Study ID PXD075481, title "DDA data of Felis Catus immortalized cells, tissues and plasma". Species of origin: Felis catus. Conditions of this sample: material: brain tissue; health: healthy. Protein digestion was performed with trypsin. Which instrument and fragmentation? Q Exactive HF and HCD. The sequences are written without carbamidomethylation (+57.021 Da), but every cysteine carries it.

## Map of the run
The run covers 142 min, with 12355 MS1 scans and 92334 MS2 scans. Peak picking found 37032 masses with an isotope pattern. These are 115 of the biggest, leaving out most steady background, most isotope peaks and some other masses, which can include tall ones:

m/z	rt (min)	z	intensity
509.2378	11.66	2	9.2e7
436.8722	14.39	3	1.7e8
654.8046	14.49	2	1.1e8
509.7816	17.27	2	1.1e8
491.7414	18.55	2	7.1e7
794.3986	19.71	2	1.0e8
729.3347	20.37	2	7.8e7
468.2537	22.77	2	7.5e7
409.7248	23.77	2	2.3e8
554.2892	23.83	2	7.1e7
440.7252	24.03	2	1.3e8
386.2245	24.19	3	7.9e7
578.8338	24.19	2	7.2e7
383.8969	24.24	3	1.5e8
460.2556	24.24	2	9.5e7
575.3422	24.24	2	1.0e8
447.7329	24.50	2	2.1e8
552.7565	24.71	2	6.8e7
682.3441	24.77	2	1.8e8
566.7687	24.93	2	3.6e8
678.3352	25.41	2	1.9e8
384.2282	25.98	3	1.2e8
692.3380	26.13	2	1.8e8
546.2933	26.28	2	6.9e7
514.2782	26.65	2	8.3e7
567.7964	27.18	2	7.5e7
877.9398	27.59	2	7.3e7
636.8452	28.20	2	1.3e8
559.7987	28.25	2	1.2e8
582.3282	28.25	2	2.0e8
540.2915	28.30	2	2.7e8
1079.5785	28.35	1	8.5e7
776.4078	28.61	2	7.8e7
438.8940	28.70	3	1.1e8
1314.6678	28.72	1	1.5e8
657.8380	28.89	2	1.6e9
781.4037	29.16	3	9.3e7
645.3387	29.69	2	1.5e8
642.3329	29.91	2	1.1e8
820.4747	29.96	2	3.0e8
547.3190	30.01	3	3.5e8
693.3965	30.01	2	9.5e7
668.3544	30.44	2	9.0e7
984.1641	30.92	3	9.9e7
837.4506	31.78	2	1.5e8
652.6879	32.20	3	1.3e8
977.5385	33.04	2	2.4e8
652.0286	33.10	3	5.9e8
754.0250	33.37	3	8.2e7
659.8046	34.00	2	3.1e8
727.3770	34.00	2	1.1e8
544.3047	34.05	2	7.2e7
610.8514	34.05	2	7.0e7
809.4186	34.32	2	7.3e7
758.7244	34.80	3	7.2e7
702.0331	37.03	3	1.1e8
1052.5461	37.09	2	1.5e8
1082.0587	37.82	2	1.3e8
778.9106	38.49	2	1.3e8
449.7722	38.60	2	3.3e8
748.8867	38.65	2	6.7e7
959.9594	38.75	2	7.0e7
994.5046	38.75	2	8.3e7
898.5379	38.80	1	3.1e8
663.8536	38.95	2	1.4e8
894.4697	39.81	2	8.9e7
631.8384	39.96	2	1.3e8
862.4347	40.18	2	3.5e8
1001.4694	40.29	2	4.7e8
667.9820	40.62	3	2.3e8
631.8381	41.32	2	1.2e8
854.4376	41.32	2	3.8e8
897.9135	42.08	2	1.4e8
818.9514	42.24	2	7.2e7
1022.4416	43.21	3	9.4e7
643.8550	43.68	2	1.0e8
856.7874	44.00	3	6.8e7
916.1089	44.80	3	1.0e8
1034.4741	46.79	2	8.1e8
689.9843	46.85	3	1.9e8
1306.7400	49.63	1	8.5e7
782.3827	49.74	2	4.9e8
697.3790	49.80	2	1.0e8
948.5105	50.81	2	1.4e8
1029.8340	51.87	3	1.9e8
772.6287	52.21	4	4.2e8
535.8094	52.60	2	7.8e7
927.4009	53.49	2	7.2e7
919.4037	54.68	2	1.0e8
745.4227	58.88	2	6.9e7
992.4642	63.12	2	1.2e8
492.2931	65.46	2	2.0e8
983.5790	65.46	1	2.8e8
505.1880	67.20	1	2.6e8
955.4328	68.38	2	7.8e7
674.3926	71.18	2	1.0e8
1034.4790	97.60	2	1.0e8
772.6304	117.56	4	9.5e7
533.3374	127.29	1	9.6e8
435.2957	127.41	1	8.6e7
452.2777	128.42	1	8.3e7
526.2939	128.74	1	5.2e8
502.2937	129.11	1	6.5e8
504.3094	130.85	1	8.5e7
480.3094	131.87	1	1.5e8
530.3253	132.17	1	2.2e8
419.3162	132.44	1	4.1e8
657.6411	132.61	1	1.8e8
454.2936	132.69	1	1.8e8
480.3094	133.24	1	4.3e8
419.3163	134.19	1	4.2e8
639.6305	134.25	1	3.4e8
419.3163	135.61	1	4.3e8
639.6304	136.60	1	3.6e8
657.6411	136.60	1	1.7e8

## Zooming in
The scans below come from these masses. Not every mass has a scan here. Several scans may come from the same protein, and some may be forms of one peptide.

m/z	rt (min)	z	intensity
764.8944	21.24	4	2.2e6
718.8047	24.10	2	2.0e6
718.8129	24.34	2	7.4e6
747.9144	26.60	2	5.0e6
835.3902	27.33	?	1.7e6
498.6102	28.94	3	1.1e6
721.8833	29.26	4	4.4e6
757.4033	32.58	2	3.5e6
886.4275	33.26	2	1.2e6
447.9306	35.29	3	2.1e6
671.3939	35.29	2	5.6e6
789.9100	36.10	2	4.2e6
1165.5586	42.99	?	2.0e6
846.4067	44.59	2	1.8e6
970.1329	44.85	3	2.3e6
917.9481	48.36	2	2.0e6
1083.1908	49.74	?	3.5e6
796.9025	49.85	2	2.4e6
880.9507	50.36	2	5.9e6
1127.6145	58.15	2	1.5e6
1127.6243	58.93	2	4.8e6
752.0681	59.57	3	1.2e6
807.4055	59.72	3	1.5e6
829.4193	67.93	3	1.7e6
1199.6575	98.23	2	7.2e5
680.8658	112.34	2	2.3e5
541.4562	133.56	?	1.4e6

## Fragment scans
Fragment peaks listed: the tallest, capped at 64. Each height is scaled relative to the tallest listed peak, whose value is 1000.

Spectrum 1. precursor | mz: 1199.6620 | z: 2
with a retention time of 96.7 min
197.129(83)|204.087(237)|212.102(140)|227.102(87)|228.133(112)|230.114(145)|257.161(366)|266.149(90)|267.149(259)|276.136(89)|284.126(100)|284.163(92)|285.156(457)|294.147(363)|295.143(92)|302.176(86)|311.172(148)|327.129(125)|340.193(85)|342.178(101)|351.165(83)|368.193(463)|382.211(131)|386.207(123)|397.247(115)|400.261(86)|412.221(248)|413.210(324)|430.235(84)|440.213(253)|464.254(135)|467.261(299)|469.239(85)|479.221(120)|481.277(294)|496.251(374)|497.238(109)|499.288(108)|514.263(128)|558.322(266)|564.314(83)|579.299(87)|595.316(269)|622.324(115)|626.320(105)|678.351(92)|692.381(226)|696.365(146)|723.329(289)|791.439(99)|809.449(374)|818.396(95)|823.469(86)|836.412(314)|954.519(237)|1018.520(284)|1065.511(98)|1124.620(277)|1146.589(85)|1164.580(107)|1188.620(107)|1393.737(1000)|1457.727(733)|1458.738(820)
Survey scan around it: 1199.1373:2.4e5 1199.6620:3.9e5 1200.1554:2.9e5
Best hit: unidentified

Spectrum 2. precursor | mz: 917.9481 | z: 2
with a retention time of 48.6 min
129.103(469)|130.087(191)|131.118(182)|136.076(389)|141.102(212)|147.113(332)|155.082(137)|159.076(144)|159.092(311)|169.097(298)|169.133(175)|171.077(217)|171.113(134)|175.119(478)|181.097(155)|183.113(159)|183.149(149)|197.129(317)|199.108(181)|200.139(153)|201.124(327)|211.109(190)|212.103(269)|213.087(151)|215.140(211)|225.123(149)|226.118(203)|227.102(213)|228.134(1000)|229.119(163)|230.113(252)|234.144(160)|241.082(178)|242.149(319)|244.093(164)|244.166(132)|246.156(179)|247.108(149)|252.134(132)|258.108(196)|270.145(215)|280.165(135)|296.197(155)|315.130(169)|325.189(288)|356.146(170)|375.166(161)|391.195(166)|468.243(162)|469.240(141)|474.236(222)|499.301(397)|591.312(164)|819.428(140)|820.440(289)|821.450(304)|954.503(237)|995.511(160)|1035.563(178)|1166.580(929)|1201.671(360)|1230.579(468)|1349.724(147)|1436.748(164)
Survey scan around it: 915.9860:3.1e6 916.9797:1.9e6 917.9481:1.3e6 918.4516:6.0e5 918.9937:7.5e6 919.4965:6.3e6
Best hit: VQYTLPDGSM[Oxidation]LDVGPAR - 90%
Protein: a variant or close relative of Actin related protein 1A (ACTR1A, A0ABI7XAL7)
Ions assigned: b(2) at 228.134 | y(12)-CH4SO at 1166.580 | y(1) at 175.119 | y(12) at 1230.579 | y(5) at 499.301 | immonium Y at 136.076 | int(VGPA) at 325.189 | y(10)-CH4SO at 954.503 | b(4)-H2O at 474.236 | int(GPA) at 226.118 | b(2)-NH3 at 211.109 | y(2) at 246.156 | b(3) at 391.195 | a(2) at 200.139

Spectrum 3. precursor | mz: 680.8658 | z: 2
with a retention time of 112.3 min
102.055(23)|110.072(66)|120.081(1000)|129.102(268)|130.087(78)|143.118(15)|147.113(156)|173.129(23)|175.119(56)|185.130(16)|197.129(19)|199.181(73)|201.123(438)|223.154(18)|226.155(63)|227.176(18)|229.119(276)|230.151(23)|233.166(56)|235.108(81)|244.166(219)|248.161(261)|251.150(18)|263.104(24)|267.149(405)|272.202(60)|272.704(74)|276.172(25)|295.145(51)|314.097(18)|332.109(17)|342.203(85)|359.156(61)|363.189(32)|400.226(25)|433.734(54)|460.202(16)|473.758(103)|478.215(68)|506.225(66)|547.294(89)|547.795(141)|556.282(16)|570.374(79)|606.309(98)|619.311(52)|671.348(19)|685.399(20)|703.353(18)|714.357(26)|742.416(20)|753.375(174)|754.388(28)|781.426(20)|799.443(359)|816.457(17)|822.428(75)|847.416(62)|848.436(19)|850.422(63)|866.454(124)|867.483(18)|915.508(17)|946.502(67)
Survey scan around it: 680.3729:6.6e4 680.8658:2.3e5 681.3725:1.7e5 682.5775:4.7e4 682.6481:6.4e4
Best hit: unassigned

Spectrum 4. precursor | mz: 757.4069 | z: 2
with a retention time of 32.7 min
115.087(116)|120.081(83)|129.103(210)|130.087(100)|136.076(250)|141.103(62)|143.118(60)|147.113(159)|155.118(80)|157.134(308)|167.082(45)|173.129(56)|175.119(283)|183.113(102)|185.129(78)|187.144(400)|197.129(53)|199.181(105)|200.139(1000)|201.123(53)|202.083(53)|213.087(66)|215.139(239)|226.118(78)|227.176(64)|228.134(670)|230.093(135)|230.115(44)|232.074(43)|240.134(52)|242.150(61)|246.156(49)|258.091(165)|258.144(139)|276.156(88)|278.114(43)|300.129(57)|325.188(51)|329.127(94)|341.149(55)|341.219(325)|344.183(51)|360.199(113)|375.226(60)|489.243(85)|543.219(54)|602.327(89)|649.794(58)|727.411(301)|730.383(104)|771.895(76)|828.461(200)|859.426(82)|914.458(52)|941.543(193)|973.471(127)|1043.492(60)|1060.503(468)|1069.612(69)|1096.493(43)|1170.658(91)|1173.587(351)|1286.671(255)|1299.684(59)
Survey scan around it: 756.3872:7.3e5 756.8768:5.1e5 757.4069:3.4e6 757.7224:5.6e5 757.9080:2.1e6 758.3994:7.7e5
Best hit: NILLSNEQLENAR - 99%
Protein: Sidoreflexin (SFXN1, A0ABI7ZQY0)
Ions assigned: a(2) at 200.139 | b(2) at 228.134 | y(9) at 1060.503 | y(10) at 1173.587 | b(3) at 341.219 | y(1) at 175.119 | y(11) at 1286.671 | y(8) at 973.471 | y(3) at 360.199 | int(IL-CO) at 199.181 | y(6) at 730.383 | int(LS-H2O) at 183.113 | y(5) at 602.327 | y(4) at 489.243 | y(7) at 859.426 | int(IL) at 227.176 | int(QL) at 242.150 | int(LS-CO) at 173.129 | int(LS) at 201.123 | int(SN) at 202.083 | y(2) at 246.156

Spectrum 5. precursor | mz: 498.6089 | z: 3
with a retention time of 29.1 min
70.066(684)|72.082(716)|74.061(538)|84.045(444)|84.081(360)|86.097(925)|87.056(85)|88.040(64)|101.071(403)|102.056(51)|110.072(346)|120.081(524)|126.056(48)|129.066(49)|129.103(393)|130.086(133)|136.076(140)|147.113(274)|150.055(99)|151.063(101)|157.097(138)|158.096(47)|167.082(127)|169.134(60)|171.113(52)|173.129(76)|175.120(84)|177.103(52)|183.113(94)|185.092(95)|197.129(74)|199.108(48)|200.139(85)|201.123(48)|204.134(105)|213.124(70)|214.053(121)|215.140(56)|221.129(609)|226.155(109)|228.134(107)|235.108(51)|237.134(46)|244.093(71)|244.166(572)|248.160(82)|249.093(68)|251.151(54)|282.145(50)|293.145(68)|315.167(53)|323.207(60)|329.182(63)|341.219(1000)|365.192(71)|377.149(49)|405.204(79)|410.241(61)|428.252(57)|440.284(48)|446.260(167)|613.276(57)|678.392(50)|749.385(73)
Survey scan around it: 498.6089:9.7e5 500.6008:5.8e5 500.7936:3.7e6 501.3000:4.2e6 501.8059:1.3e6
Best hit: TM[Oxidation]QVHLTVQVPPK - 99%
Protein: Neuronal growth regulator 1 (NEGR1, A0ABI7Y735)
Ions assigned: y(3) at 341.219 | immonium L/I at 86.097 | immonium V at 72.082 | immonium P at 70.066 | y(2) at 244.166 | y(1)²⁺ at 74.061 | immonium Q-NH3 at 84.045 | immonium Q at 101.071 | y(1)-H2O at 129.103 | immonium K-NH3 at 84.081 | immonium H at 110.072 | y(1) at 147.113 | y(1)-NH3 at 130.086 | y(2)-H2O at 226.155 | int(QV) at 228.134 | b(2)-CH4SO at 185.092 | int(TV-H2O) at 183.113 | int(QV-CO) at 200.139 | b(7)-H2O²⁺ at 405.204 | int(TV-CO) at 173.129 | int(VP) at 197.129 | int(QVH) at 365.192 | b(2) at 249.093 | int(TVQ) at 329.182 | y(3)-H2O at 323.207 | int(VP-CO) at 169.134 | int(TVQV) at 428.252 | b(5) at 613.276 | int(LT) at 215.140 | int(HL) at 251.151 | y(3)²⁺ at 171.113 | b(3) at 377.149 | y(4) at 440.284 | int(TV) at 201.123 | int(VH) at 237.134

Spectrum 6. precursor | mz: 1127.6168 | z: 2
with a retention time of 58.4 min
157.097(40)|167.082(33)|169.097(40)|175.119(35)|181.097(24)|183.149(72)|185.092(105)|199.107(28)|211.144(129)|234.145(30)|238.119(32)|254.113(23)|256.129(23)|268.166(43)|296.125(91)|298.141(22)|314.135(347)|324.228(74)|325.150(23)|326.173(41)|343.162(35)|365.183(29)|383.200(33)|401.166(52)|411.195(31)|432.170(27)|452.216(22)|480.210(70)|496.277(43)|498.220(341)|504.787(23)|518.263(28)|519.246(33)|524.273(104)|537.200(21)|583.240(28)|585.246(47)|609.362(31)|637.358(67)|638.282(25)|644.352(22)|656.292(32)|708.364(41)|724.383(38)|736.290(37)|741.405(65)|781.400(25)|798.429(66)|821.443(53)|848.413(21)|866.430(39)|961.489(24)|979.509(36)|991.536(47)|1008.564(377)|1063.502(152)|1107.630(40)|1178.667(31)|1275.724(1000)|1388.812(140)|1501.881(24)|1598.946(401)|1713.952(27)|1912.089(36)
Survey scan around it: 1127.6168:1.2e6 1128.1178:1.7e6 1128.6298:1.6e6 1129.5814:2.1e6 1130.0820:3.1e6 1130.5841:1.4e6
Best hit: ASPSPTDPIIPAVPIGPPPAGFR - 99%
Protein: pyruvate carboxylase (PC, A0ABI8ASF2)
Ions assigned: y(13) at 1275.724 | y(16) at 1598.946 | y(10) at 1008.564 | int(PTD) at 314.135 | int(PSPTD) at 498.220 | y(14) at 1388.812 | int(PI) at 211.144 | int(SP) at 185.092 | int(PTDPI) at 524.273 | int(PTD-H2O) at 296.125 | int(PII) at 324.228 | int(PI-CO) at 183.149 | int(PTDPII) at 637.358 | y(8) at 798.429 | y(7) at 741.405 | int(SPTD) at 401.166 | y(10)-NH3 at 991.536 | int(PAV) at 268.166 | int(DPI) at 326.173 | y(11) at 1107.630 | int(PA) at 169.097 | int(SP-CO) at 157.097 | b(9) at 866.430 | y(7)-NH3 at 724.383 | y(19) at 1912.089 | b(10) at 979.509 | b(4) at 343.162 | y(1) at 175.119 | int(SP-H2O) at 167.082 | b(3)-H2O at 238.119 | b(7) at 656.292 | y(12) at 1178.667 | int(PT) at 199.107 | y(17) at 1713.952 | y(8)-NH3 at 781.400 | b(7)-H2O at 638.282 | int(PT-H2O) at 181.097 | y(15) at 1501.881 | b(10)-H2O at 961.489 | b(4)-H2O at 325.150 | b(3) at 256.129 | y(6) at 644.352 | b(9)-H2O at 848.413

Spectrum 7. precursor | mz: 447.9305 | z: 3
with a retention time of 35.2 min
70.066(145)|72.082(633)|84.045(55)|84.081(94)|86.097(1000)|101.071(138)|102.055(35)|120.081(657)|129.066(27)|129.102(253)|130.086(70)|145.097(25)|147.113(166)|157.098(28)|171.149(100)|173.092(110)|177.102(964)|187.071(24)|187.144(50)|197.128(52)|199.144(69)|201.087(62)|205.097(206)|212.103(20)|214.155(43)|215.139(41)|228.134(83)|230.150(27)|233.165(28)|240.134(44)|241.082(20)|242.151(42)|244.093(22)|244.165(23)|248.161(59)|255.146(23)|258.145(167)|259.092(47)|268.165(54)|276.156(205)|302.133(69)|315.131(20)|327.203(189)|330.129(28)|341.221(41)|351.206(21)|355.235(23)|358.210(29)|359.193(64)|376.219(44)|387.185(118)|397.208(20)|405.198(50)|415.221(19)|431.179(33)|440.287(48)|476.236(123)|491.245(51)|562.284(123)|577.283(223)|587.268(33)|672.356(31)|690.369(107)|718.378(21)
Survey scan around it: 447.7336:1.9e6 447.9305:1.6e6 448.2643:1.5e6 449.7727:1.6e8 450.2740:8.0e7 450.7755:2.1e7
Best hit: VVQLLAGVADQTK - 99%
Protein: EF-hand domain-containing protein (SLC25A12, A0ABI7Z8B5)
Ions assigned: immonium L/I at 86.097 | immonium V at 72.082 | y(1)-H2O at 129.102 | b(3) at 327.203 | y(1) at 147.113 | immonium Q at 101.071 | y(5) at 562.284 | a(2) at 171.149 | immonium K-NH3 at 84.081 | int(AGV) at 228.134 | y(1)-NH3 at 130.086 | b(2) at 199.144 | y(3)-NH3 at 359.193 | y(2) at 248.161 | immonium Q-NH3 at 84.045 | y(4) at 491.245 | b(4) at 440.287 | y(3) at 376.219 | int(LAG) at 242.151 | int(VQL) at 341.221 | y(3)-H2O at 358.210 | y(2)-H2O at 230.150 | int(QLL) at 355.235 | y(7) at 718.378 | int(ADQ) at 315.131
Further peaks fit a co-eluting peptide: GFLTAEEK (2+), giving b(2) at 205.097 | y(2) at 276.156 | y(3) at 405.198 | y(4) at 476.236 | y(5) at 577.283 | y(6) at 690.369

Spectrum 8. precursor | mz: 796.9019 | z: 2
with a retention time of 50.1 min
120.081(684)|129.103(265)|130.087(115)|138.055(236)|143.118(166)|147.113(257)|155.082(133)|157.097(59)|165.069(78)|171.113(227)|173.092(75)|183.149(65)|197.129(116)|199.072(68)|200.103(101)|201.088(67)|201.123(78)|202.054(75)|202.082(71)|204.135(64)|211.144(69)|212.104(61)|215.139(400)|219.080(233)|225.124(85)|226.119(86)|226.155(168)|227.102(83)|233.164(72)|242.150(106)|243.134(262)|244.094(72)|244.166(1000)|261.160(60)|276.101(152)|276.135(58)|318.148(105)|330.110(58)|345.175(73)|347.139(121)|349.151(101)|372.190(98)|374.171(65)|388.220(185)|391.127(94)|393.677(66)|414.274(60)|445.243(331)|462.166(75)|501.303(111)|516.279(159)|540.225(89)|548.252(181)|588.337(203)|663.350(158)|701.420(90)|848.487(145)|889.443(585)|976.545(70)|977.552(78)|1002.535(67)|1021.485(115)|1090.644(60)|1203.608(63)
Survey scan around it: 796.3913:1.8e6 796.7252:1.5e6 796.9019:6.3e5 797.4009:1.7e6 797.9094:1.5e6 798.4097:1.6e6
Best hit: ELFSNLPEFAGPSGK - 99%
Protein: Methyltransferase type 11 domain-containing protein (METTL7A, A0ABI8ADC6)
Ions assigned: immonium F at 120.081 | y(9) at 889.443 | a(2) at 215.139 | y(5) at 445.243 | y(1)-H2O at 129.103 | b(2) at 243.134 | y(1) at 147.113 | y(4) at 388.220 | y(6) at 516.279 | y(7) at 663.350 | y(1)-NH3 at 130.087 | int(FSN) at 349.151 | b(3)-H2O at 372.190 | int(AGP) at 226.119 | b(2)-H2O at 225.124 | y(10) at 1002.535 | int(PEF) at 374.171 | y(2) at 204.135 | y(12) at 1203.608 | int(FAG) at 276.135

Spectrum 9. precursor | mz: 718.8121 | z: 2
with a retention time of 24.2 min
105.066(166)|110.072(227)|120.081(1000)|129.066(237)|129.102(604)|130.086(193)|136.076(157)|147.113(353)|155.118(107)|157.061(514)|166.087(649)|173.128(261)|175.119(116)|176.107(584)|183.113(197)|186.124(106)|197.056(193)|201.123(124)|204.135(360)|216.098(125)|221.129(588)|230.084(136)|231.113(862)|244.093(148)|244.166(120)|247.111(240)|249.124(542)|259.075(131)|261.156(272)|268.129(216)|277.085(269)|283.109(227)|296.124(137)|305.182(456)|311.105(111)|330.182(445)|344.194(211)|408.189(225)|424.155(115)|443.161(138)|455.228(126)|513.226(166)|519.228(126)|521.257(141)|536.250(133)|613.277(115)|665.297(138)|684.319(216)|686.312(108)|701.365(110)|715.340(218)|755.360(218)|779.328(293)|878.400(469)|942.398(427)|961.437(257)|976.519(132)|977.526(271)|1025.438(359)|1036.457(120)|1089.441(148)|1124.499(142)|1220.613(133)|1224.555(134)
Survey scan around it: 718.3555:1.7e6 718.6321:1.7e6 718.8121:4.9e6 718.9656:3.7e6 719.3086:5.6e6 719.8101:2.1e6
Best hit: FTVM[Oxidation]YNEQM[Oxidation]GGK - 99%
Protein: Methyltransferase type 11 domain-containing protein (METTL7A, A0ABI8ADC6)
Ions assigned: immonium F at 120.081 | b(2)-H2O at 231.113 | y(1)-H2O at 129.102 | a(2) at 221.129 | b(2) at 249.124 | y(8)-CH4SO at 878.400 | b(3)-H2O at 330.182 | y(8) at 942.398 | y(2) at 204.135 | y(9)-CH4SO at 1025.438 | y(1) at 147.113 | y(7) at 779.328 | y(3) at 261.156 | y(4) at 408.189 | y(7)-CH4SO at 715.340 | y(4)-CH4SO at 344.194 | y(1)-NH3 at 130.086 | immonium Y at 136.076 | y(9) at 1089.441 | y(10)-CH4SO at 1124.499 | y(6) at 665.297 | y(5) at 536.250 | y(5)-NH3 at 519.228 | y(2)-H2O at 186.124

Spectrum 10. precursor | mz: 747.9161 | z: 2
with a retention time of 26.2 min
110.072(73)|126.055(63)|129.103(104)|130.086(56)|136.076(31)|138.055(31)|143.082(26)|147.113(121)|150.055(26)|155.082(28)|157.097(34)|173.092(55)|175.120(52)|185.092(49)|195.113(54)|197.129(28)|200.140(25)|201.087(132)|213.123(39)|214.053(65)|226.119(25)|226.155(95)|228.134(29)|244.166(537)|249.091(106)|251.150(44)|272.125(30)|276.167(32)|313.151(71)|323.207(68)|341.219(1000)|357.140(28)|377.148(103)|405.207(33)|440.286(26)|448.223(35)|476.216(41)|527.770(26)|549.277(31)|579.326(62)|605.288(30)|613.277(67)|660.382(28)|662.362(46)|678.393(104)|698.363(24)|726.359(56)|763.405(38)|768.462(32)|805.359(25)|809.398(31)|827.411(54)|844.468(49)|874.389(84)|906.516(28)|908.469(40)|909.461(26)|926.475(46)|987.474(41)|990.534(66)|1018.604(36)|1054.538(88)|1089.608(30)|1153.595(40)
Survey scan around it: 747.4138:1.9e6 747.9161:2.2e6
Best hit: TM[Oxidation]QVHLTVQVPPK as its M+1 isotope - 99%
Protein: Neuronal growth regulator 1 (NEGR1, A0ABI7Y735)
Ions assigned: y(3) at 341.219 | y(2) at 244.166 | y(1) at 147.113 | b(2) at 249.091 | y(1)-H2O at 129.103 | b(3) at 377.148 | y(2)-H2O at 226.155 | b(9) at 1054.538 | immonium H at 110.072 | b(3)-CH4SO at 313.151 | y(3)-H2O at 323.207 | b(5) at 613.277 | b(9)-CH4SO at 990.534 | y(1)-NH3 at 130.086 | b(6) at 726.359 | b(7) at 827.411 | int(PP) at 195.113 | b(2)-CH4SO at 185.092 | b(6)-CH4SO at 662.362 | b(8) at 926.475 | int(HL) at 251.150 | b(4) at 476.216 | b(10) at 1153.595 | b(8)-H2O at 908.469 | b(7)-CH4SO at 763.405 | y(9) at 1018.604 | a(4) at 448.223 | b(7)-H2O²⁺ at 405.207 | y(7) at 768.462 | b(5)-CH4SO at 549.277 | b(7)-H2O at 809.398 | b(10)-CH4SO at 1089.608 | int(QV) at 228.134 | int(VP) at 197.129 | y(4) at 440.286 | b(9)²⁺ at 527.770 | int(QV-CO) at 200.140 | a(6) at 698.363

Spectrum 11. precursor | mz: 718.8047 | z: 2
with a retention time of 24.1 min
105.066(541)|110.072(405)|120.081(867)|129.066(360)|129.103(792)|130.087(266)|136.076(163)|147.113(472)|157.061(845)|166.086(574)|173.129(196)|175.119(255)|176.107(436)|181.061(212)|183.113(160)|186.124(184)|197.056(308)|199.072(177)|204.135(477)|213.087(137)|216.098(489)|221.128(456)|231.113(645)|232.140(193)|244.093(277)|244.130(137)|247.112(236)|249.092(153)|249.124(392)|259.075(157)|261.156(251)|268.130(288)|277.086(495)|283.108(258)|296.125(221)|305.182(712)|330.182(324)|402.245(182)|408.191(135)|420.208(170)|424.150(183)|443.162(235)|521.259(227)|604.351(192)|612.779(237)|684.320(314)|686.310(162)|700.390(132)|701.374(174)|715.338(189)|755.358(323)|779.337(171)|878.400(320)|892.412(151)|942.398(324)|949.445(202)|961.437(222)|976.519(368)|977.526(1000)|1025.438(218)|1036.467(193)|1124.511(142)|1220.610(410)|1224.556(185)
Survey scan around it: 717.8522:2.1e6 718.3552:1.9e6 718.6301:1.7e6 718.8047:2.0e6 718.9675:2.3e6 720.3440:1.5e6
The same precursor as scan 9 and at about the same time. The peaks in common include scan 9's b(2), y(1), y(2), y(3), y(4), y(7) and y(8).
Best hit: FTVM[Oxidation]YNEQM[Oxidation]GGK - 99%
Protein: Methyltransferase type 11 domain-containing protein (METTL7A, A0ABI8ADC6)
Ions assigned: immonium F at 120.081 | y(1)-H2O at 129.103 | b(2)-H2O at 231.113 | y(2) at 204.135 | y(1) at 147.113 | a(2) at 221.128 | b(2) at 249.124 | y(8) at 942.398 | b(3)-H2O at 330.182 | y(8)-CH4SO at 878.400 | y(1)-NH3 at 130.087 | y(3) at 261.156 | y(9)-CH4SO at 1025.438 | y(7)-CH4SO at 715.338 | y(2)-H2O at 186.124 | y(7) at 779.337 | immonium Y at 136.076 | y(10)-CH4SO at 1124.511 | y(3)-NH3 at 244.130 | y(4) at 408.191

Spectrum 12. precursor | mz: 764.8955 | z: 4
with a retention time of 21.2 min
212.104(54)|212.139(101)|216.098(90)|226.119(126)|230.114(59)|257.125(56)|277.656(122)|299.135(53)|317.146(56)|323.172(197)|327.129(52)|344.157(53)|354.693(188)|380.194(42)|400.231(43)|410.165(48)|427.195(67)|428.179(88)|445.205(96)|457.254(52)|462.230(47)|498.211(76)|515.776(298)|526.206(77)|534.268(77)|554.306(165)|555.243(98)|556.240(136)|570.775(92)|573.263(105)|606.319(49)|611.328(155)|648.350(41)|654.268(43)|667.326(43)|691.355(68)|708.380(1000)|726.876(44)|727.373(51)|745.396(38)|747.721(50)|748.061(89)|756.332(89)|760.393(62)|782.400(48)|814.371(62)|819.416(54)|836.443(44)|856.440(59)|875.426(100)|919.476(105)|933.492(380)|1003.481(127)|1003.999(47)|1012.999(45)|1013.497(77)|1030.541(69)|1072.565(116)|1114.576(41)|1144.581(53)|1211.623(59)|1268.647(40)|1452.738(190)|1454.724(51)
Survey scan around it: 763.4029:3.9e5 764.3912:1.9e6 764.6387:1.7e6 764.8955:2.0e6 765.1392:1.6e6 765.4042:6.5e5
Best hit: not identified

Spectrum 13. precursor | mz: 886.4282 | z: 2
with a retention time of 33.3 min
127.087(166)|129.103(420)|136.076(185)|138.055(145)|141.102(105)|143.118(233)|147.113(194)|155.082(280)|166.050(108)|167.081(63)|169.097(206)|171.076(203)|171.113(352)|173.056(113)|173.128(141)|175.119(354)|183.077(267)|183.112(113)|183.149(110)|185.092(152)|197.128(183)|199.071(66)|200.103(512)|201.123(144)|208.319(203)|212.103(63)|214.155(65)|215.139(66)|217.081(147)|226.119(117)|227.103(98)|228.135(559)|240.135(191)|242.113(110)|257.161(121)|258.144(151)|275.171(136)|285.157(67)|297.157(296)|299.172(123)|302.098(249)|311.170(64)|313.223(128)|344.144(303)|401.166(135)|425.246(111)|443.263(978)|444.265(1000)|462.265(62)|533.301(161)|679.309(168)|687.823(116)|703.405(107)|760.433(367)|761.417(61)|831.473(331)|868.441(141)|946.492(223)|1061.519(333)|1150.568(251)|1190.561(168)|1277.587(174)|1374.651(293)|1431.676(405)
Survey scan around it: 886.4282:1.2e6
Best hit: VAGLGPSEDDAGGLASTVR - 90%
Protein: Cytoskeleton associated protein 4 (CKAP4, A0ABI7ZVG0)
Ions assigned: y(4)-H2O at 444.265 | b(3) at 228.135 | y(15) at 1431.676 | y(8) at 760.433 | y(1) at 175.119 | b(2) at 171.113 | y(11) at 1061.519 | y(9) at 831.473 | y(14) at 1374.651 | int(GP) at 155.082 | int(DDA) at 302.098 | a(2) at 143.118 | y(10) at 946.492 | y(13) at 1277.587 | y(14)-NH3²⁺ at 679.309 | y(12) at 1190.561 | int(GP-CO) at 127.087 | y(5) at 533.301 | int(PS) at 185.092 | int(SE) at 217.081 | int(TV) at 201.123 | int(TV-CO) at 173.128 | int(AGLG) at 299.172 | y(2)-NH3 at 257.161 | y(14)²⁺ at 687.823 | int(TV-H2O) at 183.112 | int(GPS) at 242.113 | y(7) at 703.405 | int(SE-H2O) at 199.071 | int(PS-H2O) at 167.081 | y(4) at 462.265

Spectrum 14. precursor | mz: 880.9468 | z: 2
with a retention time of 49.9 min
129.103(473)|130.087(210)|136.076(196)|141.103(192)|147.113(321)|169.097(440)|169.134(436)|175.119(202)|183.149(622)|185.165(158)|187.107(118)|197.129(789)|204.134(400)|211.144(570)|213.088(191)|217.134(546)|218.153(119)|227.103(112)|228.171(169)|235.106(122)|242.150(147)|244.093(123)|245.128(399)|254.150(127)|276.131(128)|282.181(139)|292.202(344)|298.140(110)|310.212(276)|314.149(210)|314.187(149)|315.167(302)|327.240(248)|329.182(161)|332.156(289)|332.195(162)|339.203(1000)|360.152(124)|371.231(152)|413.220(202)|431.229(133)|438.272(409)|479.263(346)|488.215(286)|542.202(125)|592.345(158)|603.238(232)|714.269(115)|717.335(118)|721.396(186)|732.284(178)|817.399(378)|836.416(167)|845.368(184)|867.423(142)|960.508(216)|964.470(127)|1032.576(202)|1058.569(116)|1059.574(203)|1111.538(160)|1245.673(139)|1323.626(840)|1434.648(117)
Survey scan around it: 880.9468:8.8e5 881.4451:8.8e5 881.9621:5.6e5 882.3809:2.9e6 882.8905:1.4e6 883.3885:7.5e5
Best hit: VPLQPDFQDELFQGK - 99%
Protein: Lipocalin/cytosolic fatty-acid binding domain-containing protein (A0ABI7YJ76)
Ions assigned: int(PLQ) at 339.203 | y(11) at 1323.626 | b(2) at 197.129 | y(1)-H2O at 129.103 | a(2) at 169.134 | b(4) at 438.272 | y(2) at 204.134 | y(4) at 479.263 | b(3)-H2O at 292.202 | y(1) at 147.113 | y(3)-NH3 at 315.167 | int(QPDF) at 488.215 | b(3) at 310.212 | int(PDFQD) at 603.238 | y(1)-NH3 at 130.087 | int(PDFQDE) at 732.284 | y(7) at 836.416 | y(3) at 332.195 | y(9) at 1111.538 | y(5) at 592.345 | y(8) at 964.470 | y(2)-NH3 at 187.107 | y(12)-H2O²⁺ at 717.335 | y(12)-NH3 at 1434.648

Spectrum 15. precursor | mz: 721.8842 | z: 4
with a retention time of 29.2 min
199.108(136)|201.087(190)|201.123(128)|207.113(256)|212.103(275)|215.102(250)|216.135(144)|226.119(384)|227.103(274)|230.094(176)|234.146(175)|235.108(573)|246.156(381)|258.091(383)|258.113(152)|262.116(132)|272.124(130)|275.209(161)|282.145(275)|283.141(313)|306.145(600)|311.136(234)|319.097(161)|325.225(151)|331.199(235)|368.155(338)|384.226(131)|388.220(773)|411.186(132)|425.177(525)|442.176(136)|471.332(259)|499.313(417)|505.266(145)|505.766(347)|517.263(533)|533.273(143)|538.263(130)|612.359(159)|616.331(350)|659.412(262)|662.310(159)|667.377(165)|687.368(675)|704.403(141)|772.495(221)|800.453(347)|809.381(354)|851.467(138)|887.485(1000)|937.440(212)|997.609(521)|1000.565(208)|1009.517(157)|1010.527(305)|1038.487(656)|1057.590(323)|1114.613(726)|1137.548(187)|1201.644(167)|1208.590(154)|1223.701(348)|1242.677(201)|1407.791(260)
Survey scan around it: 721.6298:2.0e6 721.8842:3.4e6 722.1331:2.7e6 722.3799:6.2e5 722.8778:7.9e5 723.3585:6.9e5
Best hit: DVGPPSPASKPSVPCPSPEPQISTPVKK as its M+1 isotope - 90%
Protein: Dihydrolipoamide acetyltransferase component of pyruvate dehydrogenase complex (PDHX, A0ABI7YLK9)
Ions assigned: b(11)²⁺ at 517.263 | y(9) at 997.609 | y(9)²⁺ at 499.313 | y(11) at 1223.701 | int(PPS) at 282.145 | y(6) at 659.412 | y(13) at 1407.791 | y(4) at 471.332 | b(2) at 215.102 | y(7) at 772.495 | b(13)-H2O at 1201.644 | y(2) at 275.209 | y(11)²⁺ at 612.359 | int(PVK) at 325.225 | y(13)²⁺ at 704.403 | int(PCPS) at 442.176 | int(PSPE) at 411.186 | int(PASK) at 384.226 | b(3) at 272.124

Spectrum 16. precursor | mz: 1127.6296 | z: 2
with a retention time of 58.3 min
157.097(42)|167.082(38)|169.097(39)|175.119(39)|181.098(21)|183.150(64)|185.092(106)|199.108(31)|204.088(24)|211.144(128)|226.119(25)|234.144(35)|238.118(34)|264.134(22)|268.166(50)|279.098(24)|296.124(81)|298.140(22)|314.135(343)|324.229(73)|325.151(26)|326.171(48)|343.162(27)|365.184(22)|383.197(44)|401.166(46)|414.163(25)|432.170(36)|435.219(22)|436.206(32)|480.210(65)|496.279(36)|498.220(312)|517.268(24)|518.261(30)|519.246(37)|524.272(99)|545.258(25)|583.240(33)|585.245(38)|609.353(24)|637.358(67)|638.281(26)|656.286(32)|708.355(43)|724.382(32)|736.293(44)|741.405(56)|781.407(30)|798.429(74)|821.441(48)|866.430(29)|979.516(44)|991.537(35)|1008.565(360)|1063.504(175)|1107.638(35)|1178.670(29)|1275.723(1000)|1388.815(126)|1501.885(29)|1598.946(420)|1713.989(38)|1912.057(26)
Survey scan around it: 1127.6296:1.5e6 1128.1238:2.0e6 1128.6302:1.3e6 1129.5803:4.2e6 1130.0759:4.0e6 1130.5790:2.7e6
Same precursor as scan 6 and at about the same time. Shared peaks include that scan's y(10), y(11), y(12), y(13), y(14), y(15), y(16) and y(19).
Best hit: ASPSPTDPIIPAVPIGPPPAGFR - 99%
Protein: pyruvate carboxylase (PC, A0ABI8ASF2)
Ions assigned: y(13) at 1275.723 | y(16) at 1598.946 | y(10) at 1008.565 | int(PTD) at 314.135 | int(PSPTD) at 498.220 | int(PI) at 211.144 | y(14) at 1388.815 | int(SP) at 185.092 | int(PTDPI) at 524.272 | int(PTD-H2O) at 296.124 | y(8) at 798.429 | int(PII) at 324.229 | int(PTDPII) at 637.358 | int(PI-CO) at 183.150 | y(7) at 741.405 | int(PAV) at 268.166 | int(DPI) at 326.171 | int(SPTD) at 401.166 | b(10) at 979.516 | int(SP-CO) at 157.097 | int(PA) at 169.097 | y(1) at 175.119 | y(17) at 1713.989 | int(SP-H2O) at 167.082 | y(11) at 1107.638 | y(10)-NH3 at 991.537 | b(3)-H2O at 238.118 | y(7)-NH3 at 724.382 | b(7) at 656.286 | int(PT) at 199.108 | y(8)-NH3 at 781.407 | y(12) at 1178.670 | y(15) at 1501.885 | b(9) at 866.430 | b(4) at 343.162 | b(4)-H2O at 325.151 | b(7)-H2O at 638.281 | y(19) at 1912.057 | int(PAG) at 226.119 | int(PT-H2O) at 181.098

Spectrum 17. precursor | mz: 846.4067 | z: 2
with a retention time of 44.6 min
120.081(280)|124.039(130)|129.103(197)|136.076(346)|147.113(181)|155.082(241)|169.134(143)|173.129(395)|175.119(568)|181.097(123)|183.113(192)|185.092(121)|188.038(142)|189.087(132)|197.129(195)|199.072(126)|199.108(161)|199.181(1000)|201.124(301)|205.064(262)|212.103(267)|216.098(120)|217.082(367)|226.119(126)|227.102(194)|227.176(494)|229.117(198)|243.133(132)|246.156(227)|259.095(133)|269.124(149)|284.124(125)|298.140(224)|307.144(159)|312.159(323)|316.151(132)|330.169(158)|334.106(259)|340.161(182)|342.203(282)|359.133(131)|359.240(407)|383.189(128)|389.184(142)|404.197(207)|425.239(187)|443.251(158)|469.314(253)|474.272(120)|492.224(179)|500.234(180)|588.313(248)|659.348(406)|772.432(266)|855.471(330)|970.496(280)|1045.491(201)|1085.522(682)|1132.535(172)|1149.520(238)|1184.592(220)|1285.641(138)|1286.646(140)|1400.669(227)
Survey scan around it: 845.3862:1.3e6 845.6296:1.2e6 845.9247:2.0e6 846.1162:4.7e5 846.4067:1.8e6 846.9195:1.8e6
Best hit: GM[Oxidation]ELLSPEDLVNACK - 90%
Protein: Vacuolar protein-sorting-associated protein 36 (VPS36, A0ABI7Y0K7)
Ions assigned: b(2) at 205.064 | b(3) at 334.106 | y(9) at 1045.491 | y(1)-H2O at 129.103 | y(1) at 147.113 | y(4) at 492.224 | y(10) at 1132.535 | y(2) at 307.144
Further peaks fit a co-eluting peptide: LLDTVDDM[Oxidation]LANDIAR (2+), giving y(1) at 175.119 | b(2) at 227.176 | y(2) at 246.156 | b(3) at 342.203 | y(3) at 359.240 | b(4) at 443.251 | y(5) at 588.313 | y(6) at 659.348 | y(7) at 772.432 | y(10) at 1149.520

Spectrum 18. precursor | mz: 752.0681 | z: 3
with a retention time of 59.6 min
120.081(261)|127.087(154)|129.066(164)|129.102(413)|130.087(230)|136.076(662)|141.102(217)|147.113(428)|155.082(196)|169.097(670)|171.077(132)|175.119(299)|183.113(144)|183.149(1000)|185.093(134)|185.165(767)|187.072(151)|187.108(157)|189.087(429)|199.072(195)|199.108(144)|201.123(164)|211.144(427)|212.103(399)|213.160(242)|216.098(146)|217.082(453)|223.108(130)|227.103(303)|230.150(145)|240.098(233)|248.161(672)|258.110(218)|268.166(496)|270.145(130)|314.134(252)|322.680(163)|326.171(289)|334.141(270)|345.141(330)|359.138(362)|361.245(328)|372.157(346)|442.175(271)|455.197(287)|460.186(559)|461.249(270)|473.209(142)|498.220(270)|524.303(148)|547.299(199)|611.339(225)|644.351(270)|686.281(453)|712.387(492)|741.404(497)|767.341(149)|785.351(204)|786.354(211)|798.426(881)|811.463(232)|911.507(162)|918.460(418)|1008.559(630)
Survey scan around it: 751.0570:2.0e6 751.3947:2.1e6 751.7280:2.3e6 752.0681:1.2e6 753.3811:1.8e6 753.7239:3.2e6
The same neutral mass as scan 6, in a different charge state. The peaks in common include that scan's y(1), y(6), y(7), y(8) and y(10).
Best hit: ASPSPTDPIIPAVPIGPPPAGFR - 90%
Protein: pyruvate carboxylase (PC, A0ABI8ASF2)
Ions assigned: y(8) at 798.426 | y(10) at 1008.559 | y(7) at 741.404 | y(1) at 175.119 | y(6) at 644.351 | immonium F at 120.081 | y(5) at 547.299 | y(6)²⁺ at 322.680 | y(9) at 911.507

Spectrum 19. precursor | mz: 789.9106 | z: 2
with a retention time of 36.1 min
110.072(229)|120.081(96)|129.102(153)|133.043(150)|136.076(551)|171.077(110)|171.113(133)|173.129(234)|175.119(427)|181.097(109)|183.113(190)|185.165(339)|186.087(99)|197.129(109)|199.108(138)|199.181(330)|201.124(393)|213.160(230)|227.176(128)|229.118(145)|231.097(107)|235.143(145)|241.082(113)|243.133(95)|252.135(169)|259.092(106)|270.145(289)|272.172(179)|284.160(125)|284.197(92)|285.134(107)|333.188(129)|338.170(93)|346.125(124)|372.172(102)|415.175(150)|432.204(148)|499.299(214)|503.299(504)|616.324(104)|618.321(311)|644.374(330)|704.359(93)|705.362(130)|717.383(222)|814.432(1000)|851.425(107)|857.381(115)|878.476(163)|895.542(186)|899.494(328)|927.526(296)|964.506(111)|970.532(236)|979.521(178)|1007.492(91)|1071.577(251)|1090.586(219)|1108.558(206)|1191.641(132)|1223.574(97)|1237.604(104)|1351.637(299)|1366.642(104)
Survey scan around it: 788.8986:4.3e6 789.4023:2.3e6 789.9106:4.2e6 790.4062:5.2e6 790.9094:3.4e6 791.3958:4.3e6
Best hit: VLEEETSFPLTTGR - 99%
Protein: Phosphodiesterase (PDE2A, A0ABI7ZMG5)
Ions assigned: y(1) at 175.119 | a(2) at 185.165 | y(6) at 644.374 | b(2) at 213.160 | y(10) at 1108.558 | y(9) at 979.521 | y(8) at 878.476 | y(3) at 333.188 | y(12) at 1366.642 | y(11) at 1237.604 | immonium F at 120.081

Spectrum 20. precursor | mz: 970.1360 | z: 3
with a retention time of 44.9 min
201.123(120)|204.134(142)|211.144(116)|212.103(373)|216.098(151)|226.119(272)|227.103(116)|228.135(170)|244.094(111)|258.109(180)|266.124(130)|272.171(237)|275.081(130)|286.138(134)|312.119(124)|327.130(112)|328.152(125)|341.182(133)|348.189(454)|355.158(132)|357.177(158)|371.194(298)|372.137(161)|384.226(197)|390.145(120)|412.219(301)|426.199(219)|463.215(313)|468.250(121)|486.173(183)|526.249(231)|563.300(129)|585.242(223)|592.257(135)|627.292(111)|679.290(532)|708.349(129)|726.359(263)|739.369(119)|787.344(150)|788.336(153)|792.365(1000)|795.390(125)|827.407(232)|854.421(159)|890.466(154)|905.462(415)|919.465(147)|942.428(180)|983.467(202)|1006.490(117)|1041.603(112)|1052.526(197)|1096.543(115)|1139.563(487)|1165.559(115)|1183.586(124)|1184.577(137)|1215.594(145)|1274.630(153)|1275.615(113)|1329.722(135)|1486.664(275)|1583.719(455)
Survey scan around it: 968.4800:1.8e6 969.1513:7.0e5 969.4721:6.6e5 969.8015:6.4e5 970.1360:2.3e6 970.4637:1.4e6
Best hit: APSGVPETPTSVTTPPSSSWDTYYQPR - 90%
Protein: Phosphatidylserine lipase ABHD16A (ABHD16A, A0ABI7ZHX2)
Ions assigned: y(13)²⁺ at 792.365 | y(13) at 1583.719 | y(7)-NH3²⁺ at 463.215 | b(5) at 412.219 | y(12) at 1486.664 | y(5) at 726.359 | y(2) at 272.171 | y(6) at 827.407 | int(PETPT) at 526.249 | a(5) at 384.226 | y(7) at 942.428 | a(3) at 228.135 | b(10)-H2O at 919.465 | int(PTS) at 286.138 | int(PSGV) at 341.182 | y(4) at 563.300 | int(PET) at 328.152 | b(8) at 739.369 | b(11)-H2O at 1006.490

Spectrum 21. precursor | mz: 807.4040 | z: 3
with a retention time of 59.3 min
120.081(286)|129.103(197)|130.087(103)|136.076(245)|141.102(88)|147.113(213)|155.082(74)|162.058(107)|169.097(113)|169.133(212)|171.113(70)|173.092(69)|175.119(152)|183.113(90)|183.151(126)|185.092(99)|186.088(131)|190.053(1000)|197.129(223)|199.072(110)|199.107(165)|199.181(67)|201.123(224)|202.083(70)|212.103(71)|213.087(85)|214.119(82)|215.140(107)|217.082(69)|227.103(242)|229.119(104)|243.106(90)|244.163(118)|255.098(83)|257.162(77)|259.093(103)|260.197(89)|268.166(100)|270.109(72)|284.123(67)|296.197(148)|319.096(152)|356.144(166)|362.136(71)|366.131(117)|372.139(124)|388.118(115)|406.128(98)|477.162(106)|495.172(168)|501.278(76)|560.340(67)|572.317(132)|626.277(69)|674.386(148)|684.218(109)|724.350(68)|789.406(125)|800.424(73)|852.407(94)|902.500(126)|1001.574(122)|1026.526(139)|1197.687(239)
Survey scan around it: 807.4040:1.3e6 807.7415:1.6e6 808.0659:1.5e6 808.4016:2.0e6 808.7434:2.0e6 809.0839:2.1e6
Best hit: [Acetyl]-M[Oxidation]ESYDIIANQPVVIDNGSGVIK - 99%
Protein: a variant or close relative of Actin related protein 1A (ACTR1A, A0ABI7XAL7)
Ions assigned: b(1) at 190.053 | immonium Y at 136.076 | y(12) at 1197.687 | y(1) at 147.113 | y(1)-H2O at 129.103 | int(ESYD) at 495.172 | b(2) at 319.096 | int(PVV) at 296.197 | y(7) at 674.386 | y(9) at 902.500 | y(8) at 789.406 | y(10) at 1001.574 | int(SYD) at 366.131 | b(3)-H2O at 388.118 | b(5) at 684.218 | a(1) at 162.058 | y(1)-NH3 at 130.087 | b(3) at 406.128 | y(2) at 260.197 | b(2)-CH4SO at 255.098 | int(GSG) at 202.083 | y(6) at 560.340

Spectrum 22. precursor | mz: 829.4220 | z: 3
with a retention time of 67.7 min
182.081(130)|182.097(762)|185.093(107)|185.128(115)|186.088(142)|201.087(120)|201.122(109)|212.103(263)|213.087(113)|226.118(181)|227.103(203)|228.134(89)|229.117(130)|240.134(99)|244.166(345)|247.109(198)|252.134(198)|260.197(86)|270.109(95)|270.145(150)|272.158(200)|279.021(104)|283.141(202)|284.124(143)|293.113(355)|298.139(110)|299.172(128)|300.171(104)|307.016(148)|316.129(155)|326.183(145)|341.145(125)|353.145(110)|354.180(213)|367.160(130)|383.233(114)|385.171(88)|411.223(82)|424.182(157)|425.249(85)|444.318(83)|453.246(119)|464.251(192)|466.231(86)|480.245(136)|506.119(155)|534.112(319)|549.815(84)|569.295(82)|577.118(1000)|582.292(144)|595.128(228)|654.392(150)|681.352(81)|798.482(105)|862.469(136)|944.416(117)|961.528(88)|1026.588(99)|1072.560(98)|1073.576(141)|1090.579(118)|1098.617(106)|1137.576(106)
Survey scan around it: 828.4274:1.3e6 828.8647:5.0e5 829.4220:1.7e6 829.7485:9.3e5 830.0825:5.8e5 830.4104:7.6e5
Best hit: NAIDDGCVVPGAGAVEVAM[Oxidation]AEALIK - 90%
Protein: Chaperonin containing TCP1 subunit 6A (CCT6A, A0ABI7XM07)
Ions assigned: b(2) at 186.088 | y(8) at 862.469 | b(3) at 299.172 | y(10) at 1090.579 | b(9) at 944.416 | y(10)-CH4SO at 1026.588 | y(10)-H2O at 1072.560 | y(9) at 961.528 | y(2) at 260.197 | y(4) at 444.318

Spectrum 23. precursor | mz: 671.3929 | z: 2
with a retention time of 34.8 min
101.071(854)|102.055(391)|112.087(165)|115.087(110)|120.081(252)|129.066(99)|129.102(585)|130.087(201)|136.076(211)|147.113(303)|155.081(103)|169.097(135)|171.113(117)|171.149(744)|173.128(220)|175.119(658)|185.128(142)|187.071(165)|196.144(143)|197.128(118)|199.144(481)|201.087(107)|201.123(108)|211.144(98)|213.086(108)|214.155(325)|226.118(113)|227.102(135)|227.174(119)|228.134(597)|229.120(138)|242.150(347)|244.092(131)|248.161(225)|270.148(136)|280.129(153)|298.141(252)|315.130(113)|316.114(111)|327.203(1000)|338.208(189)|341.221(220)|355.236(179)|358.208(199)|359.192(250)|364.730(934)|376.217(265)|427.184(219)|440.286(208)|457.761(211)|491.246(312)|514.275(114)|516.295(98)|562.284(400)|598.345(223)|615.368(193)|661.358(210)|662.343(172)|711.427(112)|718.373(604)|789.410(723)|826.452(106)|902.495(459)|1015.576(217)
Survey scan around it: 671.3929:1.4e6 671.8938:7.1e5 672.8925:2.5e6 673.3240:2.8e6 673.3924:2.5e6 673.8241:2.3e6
The same neutral mass as scan 7, in a different charge state and at about the same time. Shared peaks include scan 7's b(3), b(4), y(1), y(2), y(3), y(4), y(5) and y(7).
Best hit: VVQLLAGVADQTK - 99%
Protein: EF-hand domain-containing protein (SLC25A12, A0ABI7Z8B5)
Ions assigned: b(3) at 327.203 | immonium Q at 101.071 | a(2) at 171.149 | y(8) at 789.410 | y(7) at 718.373 | int(AGV) at 228.134 | y(1)-H2O at 129.102 | b(2) at 199.144 | y(9) at 902.495 | y(5) at 562.284 | int(LAG) at 242.150 | y(4) at 491.246 | y(1) at 147.113 | y(3) at 376.217 | y(3)-NH3 at 359.192 | y(2) at 248.161 | int(VQL) at 341.221 | y(10) at 1015.576 | y(6) at 661.358 | b(4) at 440.286 | y(1)-NH3 at 130.087 | y(3)-H2O at 358.208 | int(QLL) at 355.236 | int(ADQ) at 315.130

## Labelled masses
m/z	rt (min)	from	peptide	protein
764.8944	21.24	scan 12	unknown	-
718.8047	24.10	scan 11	FTVM[Oxidation]YNEQM[Oxidation]GGK	METTL7A
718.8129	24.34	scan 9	FTVM[Oxidation]YNEQM[Oxidation]GGK	METTL7A
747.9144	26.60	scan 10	TM[Oxidation]QVHLTVQVPPK as its M+1 isotope	NEGR1
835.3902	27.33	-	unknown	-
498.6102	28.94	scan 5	TM[Oxidation]QVHLTVQVPPK	NEGR1
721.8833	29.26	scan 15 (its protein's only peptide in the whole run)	DVGPPSPASKPSVPCPSPEPQISTPVKK as its M+1 isotope	PDHX (rests on one peptide)
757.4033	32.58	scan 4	NILLSNEQLENAR	SFXN1
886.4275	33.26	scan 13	VAGLGPSEDDAGGLASTVR	CKAP4
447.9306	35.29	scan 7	VVQLLAGVADQTK	SLC25A12
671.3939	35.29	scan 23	VVQLLAGVADQTK	SLC25A12
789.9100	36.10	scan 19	VLEEETSFPLTTGR	PDE2A
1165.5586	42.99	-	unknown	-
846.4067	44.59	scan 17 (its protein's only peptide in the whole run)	GM[Oxidation]ELLSPEDLVNACK	VPS36 (rests on one peptide)
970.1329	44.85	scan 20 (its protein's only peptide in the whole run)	APSGVPETPTSVTTPPSSSWDTYYQPR	ABHD16A (rests on one peptide)
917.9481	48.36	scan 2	VQYTLPDGSM[Oxidation]LDVGPAR	a variant or close relative of ACTR1A
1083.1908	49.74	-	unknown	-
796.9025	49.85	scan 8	ELFSNLPEFAGPSGK	METTL7A
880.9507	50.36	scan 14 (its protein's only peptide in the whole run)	VPLQPDFQDELFQGK	Lipocalin/cytosolic fatty-acid binding domain-containing protein (A0ABI7YJ76) (rests on one peptide)
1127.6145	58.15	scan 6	ASPSPTDPIIPAVPIGPPPAGFR	pyruvate carboxylase (A0ABI8ASF2)
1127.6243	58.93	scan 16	ASPSPTDPIIPAVPIGPPPAGFR	pyruvate carboxylase (A0ABI8ASF2)
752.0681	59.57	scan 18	ASPSPTDPIIPAVPIGPPPAGFR	pyruvate carboxylase (A0ABI8ASF2)
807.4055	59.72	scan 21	[Acetyl]-M[Oxidation]ESYDIIANQPVVIDNGSGVIK	a variant or close relative of ACTR1A
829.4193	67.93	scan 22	NAIDDGCVVPGAGAVEVAM[Oxidation]AEALIK	CCT6A
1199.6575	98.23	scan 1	unknown	-
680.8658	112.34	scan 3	unknown	-
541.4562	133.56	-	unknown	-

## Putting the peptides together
- Scans 2 and 21: 2 peptides of Actin related protein 1A (ACTR1A, A0ABI7XAL7) or of its close relatives.
- Scans 8, 9 and 11: 2 peptides of Methyltransferase type 11 domain-containing protein (METTL7A, A0ABI8ADC6). These scans cover residues 43-54 and 57-71 of its 325 residues.